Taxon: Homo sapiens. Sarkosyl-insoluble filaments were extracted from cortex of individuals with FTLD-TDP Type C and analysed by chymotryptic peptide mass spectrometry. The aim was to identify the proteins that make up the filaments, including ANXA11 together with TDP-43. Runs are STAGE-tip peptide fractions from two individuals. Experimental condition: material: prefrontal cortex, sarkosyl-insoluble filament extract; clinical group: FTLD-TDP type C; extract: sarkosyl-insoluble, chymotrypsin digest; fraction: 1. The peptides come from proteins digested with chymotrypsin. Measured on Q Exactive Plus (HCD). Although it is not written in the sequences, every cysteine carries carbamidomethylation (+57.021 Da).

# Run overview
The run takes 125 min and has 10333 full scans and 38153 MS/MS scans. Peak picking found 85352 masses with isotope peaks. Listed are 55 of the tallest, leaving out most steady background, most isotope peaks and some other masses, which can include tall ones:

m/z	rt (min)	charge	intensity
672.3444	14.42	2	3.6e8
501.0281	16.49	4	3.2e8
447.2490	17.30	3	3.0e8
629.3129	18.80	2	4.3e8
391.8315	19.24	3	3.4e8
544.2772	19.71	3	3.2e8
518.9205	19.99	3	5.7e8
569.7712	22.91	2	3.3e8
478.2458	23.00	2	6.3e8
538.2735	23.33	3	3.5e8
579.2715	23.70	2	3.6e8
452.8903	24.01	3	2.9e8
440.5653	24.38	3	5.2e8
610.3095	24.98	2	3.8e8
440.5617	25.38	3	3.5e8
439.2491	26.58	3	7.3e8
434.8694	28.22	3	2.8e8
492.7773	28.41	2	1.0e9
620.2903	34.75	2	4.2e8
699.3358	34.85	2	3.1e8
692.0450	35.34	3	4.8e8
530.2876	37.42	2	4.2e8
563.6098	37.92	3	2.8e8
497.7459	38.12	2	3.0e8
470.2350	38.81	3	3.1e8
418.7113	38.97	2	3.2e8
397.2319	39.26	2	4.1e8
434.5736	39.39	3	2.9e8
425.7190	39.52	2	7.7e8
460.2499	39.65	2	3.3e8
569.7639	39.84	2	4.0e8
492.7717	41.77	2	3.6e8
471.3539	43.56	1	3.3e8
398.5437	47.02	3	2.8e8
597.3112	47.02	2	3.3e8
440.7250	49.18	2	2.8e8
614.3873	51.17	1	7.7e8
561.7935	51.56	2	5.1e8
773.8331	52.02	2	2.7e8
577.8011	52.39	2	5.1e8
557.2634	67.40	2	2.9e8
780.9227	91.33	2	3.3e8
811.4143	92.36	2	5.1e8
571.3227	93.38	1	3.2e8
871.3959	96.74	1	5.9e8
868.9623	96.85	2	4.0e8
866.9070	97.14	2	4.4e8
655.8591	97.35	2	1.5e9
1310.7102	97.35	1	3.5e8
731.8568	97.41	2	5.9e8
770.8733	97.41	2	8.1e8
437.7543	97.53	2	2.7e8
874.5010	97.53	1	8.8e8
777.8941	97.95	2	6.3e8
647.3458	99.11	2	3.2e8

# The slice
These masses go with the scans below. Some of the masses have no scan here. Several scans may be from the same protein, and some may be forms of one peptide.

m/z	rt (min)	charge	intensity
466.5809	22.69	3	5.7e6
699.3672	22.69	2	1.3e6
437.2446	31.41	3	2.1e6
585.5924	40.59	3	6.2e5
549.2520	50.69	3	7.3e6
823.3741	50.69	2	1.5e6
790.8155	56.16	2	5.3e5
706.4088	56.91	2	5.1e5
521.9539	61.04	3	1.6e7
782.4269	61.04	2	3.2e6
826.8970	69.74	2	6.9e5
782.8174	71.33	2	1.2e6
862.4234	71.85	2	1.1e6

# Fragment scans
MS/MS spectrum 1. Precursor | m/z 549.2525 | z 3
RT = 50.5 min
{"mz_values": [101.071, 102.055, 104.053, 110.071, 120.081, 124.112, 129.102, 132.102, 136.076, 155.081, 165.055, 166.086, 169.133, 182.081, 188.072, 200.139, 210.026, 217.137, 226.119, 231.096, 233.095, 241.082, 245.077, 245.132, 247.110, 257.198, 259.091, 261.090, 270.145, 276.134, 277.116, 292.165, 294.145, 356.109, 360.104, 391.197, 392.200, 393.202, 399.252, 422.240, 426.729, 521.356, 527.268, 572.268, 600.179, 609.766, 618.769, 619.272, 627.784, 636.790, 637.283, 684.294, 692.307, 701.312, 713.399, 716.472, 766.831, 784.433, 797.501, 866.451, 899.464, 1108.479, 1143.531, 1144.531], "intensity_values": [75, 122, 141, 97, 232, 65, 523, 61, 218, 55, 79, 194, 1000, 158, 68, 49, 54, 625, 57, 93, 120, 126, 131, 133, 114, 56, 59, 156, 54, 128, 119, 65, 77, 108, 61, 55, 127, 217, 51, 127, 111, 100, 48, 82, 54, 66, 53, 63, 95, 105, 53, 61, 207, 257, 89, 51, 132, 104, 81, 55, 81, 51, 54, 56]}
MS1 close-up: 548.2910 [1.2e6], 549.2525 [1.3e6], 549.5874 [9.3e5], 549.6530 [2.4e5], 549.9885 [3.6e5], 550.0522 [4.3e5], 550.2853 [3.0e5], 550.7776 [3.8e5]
Putative IDs:
1. LMEEDEDAYKKQF (prob. 99%)
Ions assigned: y1 +F 166.086, y2 +Q 294.145, y3 +K 422.240, y5 +YK 713.399, y6 +A 784.433, y7 +D 899.464, y9 +DE 1143.531, y9++ 572.268, y10++ +E 636.790, y11++ +E 701.312, y12++ +M 766.831, b2 +LM 245.132, y2-H2O 276.134, y2-NH3 277.116, y10-H2O++ 627.784, y11-H2O++ 692.307, a2 217.137, int. DED 360.104, imm. Q 101.071, imm. E 102.055, imm. M 104.053, imm. F 120.081, imm. Y 136.076, y9 isotope 1144.531

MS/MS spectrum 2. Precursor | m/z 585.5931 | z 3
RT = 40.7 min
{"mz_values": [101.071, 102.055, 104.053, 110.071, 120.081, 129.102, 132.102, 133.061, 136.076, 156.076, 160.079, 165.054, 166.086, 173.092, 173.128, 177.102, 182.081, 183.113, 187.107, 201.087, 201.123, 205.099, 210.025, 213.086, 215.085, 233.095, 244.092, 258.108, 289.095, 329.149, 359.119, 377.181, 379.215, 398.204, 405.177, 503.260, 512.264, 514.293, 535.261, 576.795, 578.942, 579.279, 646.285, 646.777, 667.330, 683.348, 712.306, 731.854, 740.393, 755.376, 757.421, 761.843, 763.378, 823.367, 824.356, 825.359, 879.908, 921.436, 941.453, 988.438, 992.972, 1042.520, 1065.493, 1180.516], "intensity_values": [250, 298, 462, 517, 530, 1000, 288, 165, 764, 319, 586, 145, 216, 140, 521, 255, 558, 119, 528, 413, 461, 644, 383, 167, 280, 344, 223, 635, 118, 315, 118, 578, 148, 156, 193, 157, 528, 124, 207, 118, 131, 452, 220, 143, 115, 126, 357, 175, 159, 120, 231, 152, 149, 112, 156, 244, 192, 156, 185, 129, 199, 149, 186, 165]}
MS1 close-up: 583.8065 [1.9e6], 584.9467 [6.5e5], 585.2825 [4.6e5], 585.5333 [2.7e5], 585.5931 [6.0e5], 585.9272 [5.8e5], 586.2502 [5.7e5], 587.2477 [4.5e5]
Putative IDs:
1. MTVDQDGSGTVEHHEL (prob. 99%)
Ions assigned: y1 +L 132.102, y3 +HE 398.204, y4 +H 535.261, y6 +VE 763.378, y8 +GT 921.436, y10 +GS 1065.493, y11 +D 1180.516, y13++ +DQ 712.306, y14++ +V 761.843, b2 +MT 233.095, y5-H2O 646.285, b2-H2O 215.085, a2 205.099, int. DQD 359.119, imm. Q 101.071, imm. E 102.055, imm. M 104.053, imm. H 110.071

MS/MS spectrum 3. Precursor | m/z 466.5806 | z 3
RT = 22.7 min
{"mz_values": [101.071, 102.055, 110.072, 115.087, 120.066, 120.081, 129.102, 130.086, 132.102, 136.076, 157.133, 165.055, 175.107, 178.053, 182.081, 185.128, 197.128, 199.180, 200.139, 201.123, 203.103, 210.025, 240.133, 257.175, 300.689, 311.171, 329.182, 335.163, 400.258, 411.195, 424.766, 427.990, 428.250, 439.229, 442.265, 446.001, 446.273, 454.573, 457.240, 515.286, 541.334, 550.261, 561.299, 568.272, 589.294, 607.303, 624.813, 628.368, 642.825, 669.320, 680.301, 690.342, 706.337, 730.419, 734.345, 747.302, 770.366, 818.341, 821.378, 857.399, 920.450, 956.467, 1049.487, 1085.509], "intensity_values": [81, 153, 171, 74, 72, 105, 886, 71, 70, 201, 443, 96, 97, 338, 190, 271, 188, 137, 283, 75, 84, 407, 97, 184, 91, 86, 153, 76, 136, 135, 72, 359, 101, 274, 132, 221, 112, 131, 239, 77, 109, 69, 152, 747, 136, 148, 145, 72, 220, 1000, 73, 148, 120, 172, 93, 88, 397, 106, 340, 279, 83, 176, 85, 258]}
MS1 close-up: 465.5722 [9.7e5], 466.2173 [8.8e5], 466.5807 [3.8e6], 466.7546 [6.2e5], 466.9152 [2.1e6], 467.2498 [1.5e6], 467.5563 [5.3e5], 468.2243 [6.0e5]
Putative IDs:
1. IAKEVSTTERTY (prob. 99%)
Ions assigned: y1 +Y 182.081, y3 +RT 439.229, y4 +E 568.272, y5 +T 669.320, y5++ 335.163, y6 +T 770.366, y7 +S 857.399, y8 +V 956.467, y9 +E 1085.509, y10++ +K 607.303, y11++ +A 642.825, b2 +IA 185.128, b4 +KE 442.265, b5 +V 541.334, b6 +S 628.368, y4-H2O 550.261, a2 157.133, int. TT-CO 175.107, int. AK 200.139, int. TT 203.103, int. AKE-H2O 311.171, int. AKE 329.182, int. AKEV 428.250, imm. E 102.055, imm. Y 136.076

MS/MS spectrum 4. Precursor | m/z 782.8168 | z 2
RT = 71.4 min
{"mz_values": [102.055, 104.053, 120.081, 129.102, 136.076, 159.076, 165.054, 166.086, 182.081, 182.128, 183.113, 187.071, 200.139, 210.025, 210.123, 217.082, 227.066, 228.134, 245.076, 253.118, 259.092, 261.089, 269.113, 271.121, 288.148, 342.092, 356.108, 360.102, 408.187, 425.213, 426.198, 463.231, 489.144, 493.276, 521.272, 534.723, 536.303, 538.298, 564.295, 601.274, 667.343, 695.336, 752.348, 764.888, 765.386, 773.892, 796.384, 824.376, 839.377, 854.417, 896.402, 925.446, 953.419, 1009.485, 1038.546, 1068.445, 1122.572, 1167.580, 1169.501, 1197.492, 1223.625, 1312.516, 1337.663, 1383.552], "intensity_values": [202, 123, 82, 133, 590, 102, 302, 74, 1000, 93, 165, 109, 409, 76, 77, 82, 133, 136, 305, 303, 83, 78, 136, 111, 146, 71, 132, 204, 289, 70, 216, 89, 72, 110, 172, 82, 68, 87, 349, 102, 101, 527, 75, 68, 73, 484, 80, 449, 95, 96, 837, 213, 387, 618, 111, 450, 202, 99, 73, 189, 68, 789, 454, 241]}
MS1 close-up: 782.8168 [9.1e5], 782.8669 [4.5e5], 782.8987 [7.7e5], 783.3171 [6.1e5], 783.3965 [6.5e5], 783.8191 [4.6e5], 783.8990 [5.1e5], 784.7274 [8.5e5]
Putative IDs:
1. MRYLMEEDEDAY (prob. 99%)
Ions assigned: y1 +Y 182.081, y2 +A 253.118, b2 +MR 288.148, b4 +YL 564.295, b5 +M 695.336, b6 +E 824.376, b7 +E 953.419, b8 +D 1068.445, b8++ 534.723, b9 +E 1197.492, b10 +D 1312.516, b11 +A 1383.552, b2-NH3 271.121, a4 536.303, a5 667.343, a6 796.384, a9 1169.501, int. DA-CO 159.076, int. DA 187.071, int. ED-CO 217.082, int. ED-H2O 227.066, int. ED 245.076, int. EE 259.092, int. ME 261.089, int. DED-H2O 342.092, int. DED 360.102, int. EDED 489.144, imm. E 102.055, imm. M 104.053, imm. Y 136.076
Further peaks fit a co-eluting peptide: QVGGTIIGSARCQAF (2+), giving y1 166.086, b2 228.134, y6 752.348, y7 839.377, y8 896.402, y9 1009.485, y10 1122.572, y11 1223.625, y13 1337.663

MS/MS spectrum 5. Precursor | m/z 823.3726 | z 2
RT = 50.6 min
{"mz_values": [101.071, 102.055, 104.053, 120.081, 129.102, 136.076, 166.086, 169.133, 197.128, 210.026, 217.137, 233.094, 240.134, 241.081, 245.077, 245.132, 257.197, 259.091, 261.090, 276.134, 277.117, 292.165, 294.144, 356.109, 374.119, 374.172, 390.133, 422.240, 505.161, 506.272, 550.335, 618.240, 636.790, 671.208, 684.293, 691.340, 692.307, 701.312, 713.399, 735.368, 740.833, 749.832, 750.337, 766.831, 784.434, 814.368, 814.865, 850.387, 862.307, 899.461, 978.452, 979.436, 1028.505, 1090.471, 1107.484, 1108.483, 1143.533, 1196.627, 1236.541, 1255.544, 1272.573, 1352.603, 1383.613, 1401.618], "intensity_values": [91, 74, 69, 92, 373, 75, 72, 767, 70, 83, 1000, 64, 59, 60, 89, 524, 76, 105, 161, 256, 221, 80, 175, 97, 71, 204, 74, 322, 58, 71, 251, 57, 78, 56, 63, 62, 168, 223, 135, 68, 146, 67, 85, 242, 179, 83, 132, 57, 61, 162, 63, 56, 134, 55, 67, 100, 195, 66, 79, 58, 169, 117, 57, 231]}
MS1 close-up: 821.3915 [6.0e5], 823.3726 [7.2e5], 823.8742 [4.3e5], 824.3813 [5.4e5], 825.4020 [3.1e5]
Same neutral mass as scan 1, in a different charge state and at about the same time. Shared peaks include scan 1's y3, y5, y6, y7, y9, y10++, y11++ and y12++.
Putative IDs:
1. LMEEDEDAYKKQF (prob. 99%)
Ions assigned: y1 +F 166.086, y2 +Q 294.144, y3 +K 422.240, y4 +K 550.335, y5 +Y 713.399, y6 +A 784.434, y7 +D 899.461, y8 +E 1028.505, y9 +D 1143.533, y10 +E 1272.573, y10++ 636.790, y11 +E 1401.618, y11++ 701.312, y12++ +M 766.831, b2 +LM 245.132, b3 +E 374.172, b5 +ED 618.240, b7 +ED 862.307, b11 1352.603, b12++ +Q 740.833, y2-H2O 276.134, y2-NH3 277.117, y10-NH3 1255.544, y11-H2O 1383.613, y11-H2O++ 692.307, a2 217.137, prec-H2O++ 814.368, prec-NH3++ 814.865, int. ME-CO 233.094, int. EE-H2O 241.081, int. ED 245.077, int. KK 257.197, int. EE 259.091, int. ME 261.090, int. YK 292.165, int. EED-H2O 356.109, int. EED 374.119, int. MEE 390.133, int. MEED 505.161, imm. Q 101.071, imm. E 102.055, imm. M 104.053, imm. F 120.081, imm. Y 136.076

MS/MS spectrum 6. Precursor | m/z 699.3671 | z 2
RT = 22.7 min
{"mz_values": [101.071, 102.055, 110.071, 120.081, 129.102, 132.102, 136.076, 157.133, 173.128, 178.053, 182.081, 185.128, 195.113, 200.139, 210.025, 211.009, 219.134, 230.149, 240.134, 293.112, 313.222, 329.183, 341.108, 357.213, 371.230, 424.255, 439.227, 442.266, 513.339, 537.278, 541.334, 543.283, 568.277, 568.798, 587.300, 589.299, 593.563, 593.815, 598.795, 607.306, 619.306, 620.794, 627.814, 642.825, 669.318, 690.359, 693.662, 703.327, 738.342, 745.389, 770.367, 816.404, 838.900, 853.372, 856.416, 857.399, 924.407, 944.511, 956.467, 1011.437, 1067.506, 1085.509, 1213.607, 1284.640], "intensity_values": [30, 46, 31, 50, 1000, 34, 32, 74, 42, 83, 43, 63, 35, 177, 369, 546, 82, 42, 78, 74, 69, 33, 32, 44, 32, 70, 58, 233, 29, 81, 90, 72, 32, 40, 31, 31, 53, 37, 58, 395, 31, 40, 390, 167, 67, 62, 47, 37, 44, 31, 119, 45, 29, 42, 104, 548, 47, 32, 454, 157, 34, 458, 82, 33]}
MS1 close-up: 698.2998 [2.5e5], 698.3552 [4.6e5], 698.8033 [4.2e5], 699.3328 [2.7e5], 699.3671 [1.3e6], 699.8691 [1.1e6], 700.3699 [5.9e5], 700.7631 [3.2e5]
Same neutral mass as scan 3, in a different charge state and at about the same time. The peaks in common include that scan's y4, y5, y6, y7, y8, y9, y10++ and y11++.
Putative IDs:
1. IAKEVSTTERTY (prob. 99%)
Ions assigned: y1 +Y 182.081, y3 +RT 439.227, y4 +E 568.277, y5 +T 669.318, y6 +T 770.367, y7 +S 857.399, y8 +V 956.467, y9 +E 1085.509, y10 +K 1213.607, y10++ 607.306, y11 +A 1284.640, y11++ 642.825, b2 +IA 185.128, b3 +K 313.222, b4 +E 442.266, b5 +V 541.334, y9-H2O 1067.506, y10-NH3++ 598.795, b4-H2O 424.255, a2 157.133, a5 513.339, prec-H2O++ 690.359, int. AK 200.139, int. AKE 329.183, int. KEV 357.213, imm. E 102.055, imm. Y 136.076

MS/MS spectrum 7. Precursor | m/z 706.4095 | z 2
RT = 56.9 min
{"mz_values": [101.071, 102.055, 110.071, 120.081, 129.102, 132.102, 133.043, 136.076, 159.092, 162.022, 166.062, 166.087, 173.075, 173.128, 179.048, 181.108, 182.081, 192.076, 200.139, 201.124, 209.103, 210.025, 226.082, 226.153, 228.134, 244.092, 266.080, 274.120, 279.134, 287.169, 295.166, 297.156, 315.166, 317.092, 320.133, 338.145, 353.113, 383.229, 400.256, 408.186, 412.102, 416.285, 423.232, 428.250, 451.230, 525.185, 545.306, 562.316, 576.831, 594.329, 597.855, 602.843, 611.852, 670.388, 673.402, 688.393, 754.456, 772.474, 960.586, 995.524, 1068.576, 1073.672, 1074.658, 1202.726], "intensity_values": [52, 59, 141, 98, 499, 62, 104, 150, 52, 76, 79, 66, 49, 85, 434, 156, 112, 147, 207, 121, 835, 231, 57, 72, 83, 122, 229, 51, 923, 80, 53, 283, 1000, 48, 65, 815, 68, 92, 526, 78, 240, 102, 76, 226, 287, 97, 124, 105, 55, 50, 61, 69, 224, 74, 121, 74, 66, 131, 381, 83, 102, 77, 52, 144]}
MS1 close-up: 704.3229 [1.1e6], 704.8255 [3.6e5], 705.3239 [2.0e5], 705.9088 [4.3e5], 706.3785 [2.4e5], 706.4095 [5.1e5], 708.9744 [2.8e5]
Putative IDs:
1. AHELPKYGVKVGL at M+1 (prob. 99%)
Ions assigned: y1 +L 132.102, y4 +KVG 416.285, y9 960.586, y10 +L 1073.672, y12++ +HE 670.388, b2 +AH 209.103, b3 +E 338.145, b4 +L 451.230, b9 995.524, b10++ +K 562.316, b11++ +V 611.852, b3-H2O 320.133, b11-H2O++ 602.843, a2 181.108, a4 423.232, int. PKYGV 545.306, int. PKYGVK 673.402, imm. E 102.055, imm. H 110.071, imm. Y 136.076

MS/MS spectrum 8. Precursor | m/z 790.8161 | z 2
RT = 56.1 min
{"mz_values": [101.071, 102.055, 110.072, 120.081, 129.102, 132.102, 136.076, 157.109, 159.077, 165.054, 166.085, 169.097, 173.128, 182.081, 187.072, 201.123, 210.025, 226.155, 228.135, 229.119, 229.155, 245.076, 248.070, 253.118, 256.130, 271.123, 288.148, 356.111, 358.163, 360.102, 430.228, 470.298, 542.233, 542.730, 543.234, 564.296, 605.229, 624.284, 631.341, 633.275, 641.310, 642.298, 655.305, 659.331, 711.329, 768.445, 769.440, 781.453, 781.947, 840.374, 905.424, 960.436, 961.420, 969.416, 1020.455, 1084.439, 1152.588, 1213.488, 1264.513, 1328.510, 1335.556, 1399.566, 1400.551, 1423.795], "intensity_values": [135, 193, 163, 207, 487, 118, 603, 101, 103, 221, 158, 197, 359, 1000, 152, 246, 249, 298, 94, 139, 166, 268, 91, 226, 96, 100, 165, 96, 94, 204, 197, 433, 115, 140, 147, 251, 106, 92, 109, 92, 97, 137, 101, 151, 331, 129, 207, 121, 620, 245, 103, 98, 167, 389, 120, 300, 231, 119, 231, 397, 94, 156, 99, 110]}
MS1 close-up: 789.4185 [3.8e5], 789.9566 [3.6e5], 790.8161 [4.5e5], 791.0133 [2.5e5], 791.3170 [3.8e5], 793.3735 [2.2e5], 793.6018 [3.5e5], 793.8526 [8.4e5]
Relative to scan 4, the neutral mass is about 16.00 Da heavier. Recurring here: that scan's b2, b4, y1 and y2. Shifted by that mass, divided by the ion's charge: that scan's b5 to 711.329, b6 to 840.374, b7 to 969.416, b8 to 1084.439, b8++ to 542.730.
Putative IDs:
1. MRYLM[Oxidation]EEDEDAY (prob. 99%)
Ions assigned: y1 +Y 182.081, y2 +A 253.118, b2 +MR 288.148, b4 +YL 564.296, b5 +M[Oxidation] 711.329, b6 +E 840.374, b7 +E 969.416, b8 +D 1084.439, b8++ 542.730, b9 +E 1213.488, b10 +D 1328.510, b2-NH3 271.123, b7-CH4SO 905.424, b10-CH4SO 1264.513, b11-CH4SO 1335.556, int. DED 360.102, imm. E 102.055, imm. Y 136.076, b8++ isotope 543.234

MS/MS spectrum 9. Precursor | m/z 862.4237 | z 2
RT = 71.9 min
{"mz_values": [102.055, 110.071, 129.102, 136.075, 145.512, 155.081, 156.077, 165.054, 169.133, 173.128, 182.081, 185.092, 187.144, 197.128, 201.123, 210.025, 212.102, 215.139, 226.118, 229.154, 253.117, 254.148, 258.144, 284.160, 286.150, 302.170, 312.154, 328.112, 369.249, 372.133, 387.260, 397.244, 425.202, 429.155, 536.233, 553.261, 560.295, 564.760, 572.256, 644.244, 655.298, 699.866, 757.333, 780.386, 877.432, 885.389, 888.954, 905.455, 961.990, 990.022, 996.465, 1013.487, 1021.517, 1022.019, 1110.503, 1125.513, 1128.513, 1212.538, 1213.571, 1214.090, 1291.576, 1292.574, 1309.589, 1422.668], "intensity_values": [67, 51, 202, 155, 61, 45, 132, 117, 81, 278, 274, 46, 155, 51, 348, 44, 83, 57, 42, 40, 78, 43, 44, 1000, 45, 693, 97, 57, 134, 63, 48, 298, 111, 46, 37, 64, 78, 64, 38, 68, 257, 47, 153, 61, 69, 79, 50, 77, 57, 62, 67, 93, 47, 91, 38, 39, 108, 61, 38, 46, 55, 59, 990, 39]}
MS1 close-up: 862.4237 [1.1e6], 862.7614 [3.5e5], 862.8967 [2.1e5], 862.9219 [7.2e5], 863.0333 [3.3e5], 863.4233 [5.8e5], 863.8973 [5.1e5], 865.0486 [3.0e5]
Putative IDs:
1. SLTIPSESENIQKDY (prob. 99%)
Ions assigned: y1 +Y 182.081, y3 +KD 425.202, y4 +Q 553.261, y6 +NI 780.386, y8 +SE 996.465, y9 +E 1125.513, y10 +S 1212.538, y11 +P 1309.589, y11++ 655.298, y12 +I 1422.668, b2 +SL 201.123, b3 +T 302.170, y4-NH3 536.233, y11-H2O 1291.576, b3-H2O 284.160, b4-H2O 397.244, a2 173.128, int. PS 185.092, int. LT-CO 187.144, int. LT-H2O 197.128, int. LT 215.139, imm. E 102.055, imm. Y 136.075, y11-H2O isotope 1292.574

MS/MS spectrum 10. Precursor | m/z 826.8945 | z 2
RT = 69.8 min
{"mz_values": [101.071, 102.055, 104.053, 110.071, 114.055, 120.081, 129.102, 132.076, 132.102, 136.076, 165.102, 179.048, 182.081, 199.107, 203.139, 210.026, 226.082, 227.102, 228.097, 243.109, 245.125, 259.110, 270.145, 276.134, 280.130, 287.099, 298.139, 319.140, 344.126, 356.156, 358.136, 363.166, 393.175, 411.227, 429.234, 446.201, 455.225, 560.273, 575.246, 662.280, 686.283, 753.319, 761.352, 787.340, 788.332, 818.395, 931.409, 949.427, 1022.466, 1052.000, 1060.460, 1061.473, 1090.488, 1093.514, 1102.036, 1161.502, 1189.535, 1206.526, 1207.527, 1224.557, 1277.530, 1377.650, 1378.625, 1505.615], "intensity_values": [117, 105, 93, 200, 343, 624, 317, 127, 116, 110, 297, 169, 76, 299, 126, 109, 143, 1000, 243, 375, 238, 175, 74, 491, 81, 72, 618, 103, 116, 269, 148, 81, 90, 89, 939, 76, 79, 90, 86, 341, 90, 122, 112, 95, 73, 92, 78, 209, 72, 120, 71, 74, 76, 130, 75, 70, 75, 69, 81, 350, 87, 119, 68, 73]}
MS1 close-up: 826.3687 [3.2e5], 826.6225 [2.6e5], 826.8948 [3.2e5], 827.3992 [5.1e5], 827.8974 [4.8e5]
Putative IDs:
1. FQSTVSKEDAMPEAL (prob. 99%)
Ions assigned: y1 +L 132.102, y2 +A 203.139, y4 +PE 429.234, y5 +M 560.273, y13 1377.650, b2 +FQ 276.134, b3 +S 363.166, b10 1093.514, b11 +M 1224.557, b14++ +PEA 761.352, y4-H2O 411.227, b2-NH3 259.110, b4-H2O 446.201, b11-NH3 1207.527, int. PEA-H2O 280.130, int. PEA 298.139, imm. Q 101.071, imm. E 102.055, imm. M 104.053, imm. F 120.081

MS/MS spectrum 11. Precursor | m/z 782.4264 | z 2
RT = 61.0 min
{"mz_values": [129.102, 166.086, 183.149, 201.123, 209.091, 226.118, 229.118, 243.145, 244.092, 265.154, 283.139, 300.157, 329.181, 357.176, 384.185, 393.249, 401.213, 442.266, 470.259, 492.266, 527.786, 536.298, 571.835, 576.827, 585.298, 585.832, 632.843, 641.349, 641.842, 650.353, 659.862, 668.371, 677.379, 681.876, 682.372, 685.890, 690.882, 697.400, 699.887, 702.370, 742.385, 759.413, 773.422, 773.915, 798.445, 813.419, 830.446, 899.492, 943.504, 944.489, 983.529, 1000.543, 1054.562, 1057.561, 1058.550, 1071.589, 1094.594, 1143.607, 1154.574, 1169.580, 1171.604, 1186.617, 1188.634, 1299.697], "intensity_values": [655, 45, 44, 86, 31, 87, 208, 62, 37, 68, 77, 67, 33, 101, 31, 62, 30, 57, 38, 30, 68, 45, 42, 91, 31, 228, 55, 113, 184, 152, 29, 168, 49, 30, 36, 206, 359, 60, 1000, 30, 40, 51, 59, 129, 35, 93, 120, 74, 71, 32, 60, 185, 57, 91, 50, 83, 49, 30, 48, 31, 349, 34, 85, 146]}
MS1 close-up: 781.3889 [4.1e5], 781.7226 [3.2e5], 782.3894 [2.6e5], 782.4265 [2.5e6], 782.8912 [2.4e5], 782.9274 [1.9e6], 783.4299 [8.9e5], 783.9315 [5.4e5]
Putative IDs:
1. LDAGLARTTTGNKVF (prob. 99%)
Ions assigned: y1 +F 166.086, y2 +V 265.154, y3 +K 393.249, y10 1094.594, y13++ +AGL 668.371, b2 +LD 229.118, b3 +A 300.157, b4 +G 357.176, b5 +L 470.259, b7 +AR 697.400, b8 +T 798.445, b9 +T 899.492, b10 +T 1000.543, b11 +G 1057.561, b12 +N 1171.604, b13 +K 1299.697, b13++ 650.353, b14++ +V 699.887, y13-NH3++ 659.862, b12-NH3 1154.574, b13-H2O++ 641.349, b13-NH3++ 641.842, b14-H2O++ 690.882, a2 201.123, a4 329.181, a5 442.266, a12 1143.607, prec-H2O++ 773.422, prec-NH3++ 773.915, int. NK 243.145, int. DAG 244.092, int. TGNK 401.213

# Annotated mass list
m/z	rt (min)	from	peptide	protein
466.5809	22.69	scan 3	IAKEVSTTERTY	FARP1
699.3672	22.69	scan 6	IAKEVSTTERTY	FARP1
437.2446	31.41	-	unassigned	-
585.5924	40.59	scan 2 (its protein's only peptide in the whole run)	MTVDQDGSGTVEHHEL	GCA (rests on one peptide)
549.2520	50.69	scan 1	LMEEDEDAYKKQF	RPL5
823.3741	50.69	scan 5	LMEEDEDAYKKQF	RPL5
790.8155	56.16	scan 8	MRYLM[Oxidation]EEDEDAY	RPL5
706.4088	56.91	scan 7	AHELPKYGVKVGL at M+1	RPL5
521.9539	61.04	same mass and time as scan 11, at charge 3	LDAGLARTTTGNKVF	RPL5
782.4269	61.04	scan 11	LDAGLARTTTGNKVF	RPL5
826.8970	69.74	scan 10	FQSTVSKEDAMPEAL	FARP1
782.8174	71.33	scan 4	MRYLMEEDEDAY	RPL5
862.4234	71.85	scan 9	SLTIPSESENIQKDY	FARP1

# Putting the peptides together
- Scans 1, 4, 5, 7, 8 and 11: 4 peptides of Large ribosomal subunit protein uL18 (RPL5, P46777). These scans cover residues 80-92, 146-160 and 208-223 of its 297 residues.
- Scans 3, 6, 9 and 10: 3 peptides of FERM, ARHGEF and pleckstrin domain-containing protein 1 (FARP1, Q9Y4F1). These scans cover residues 544-555, 566-580 and 982-996 of its 1045 residues.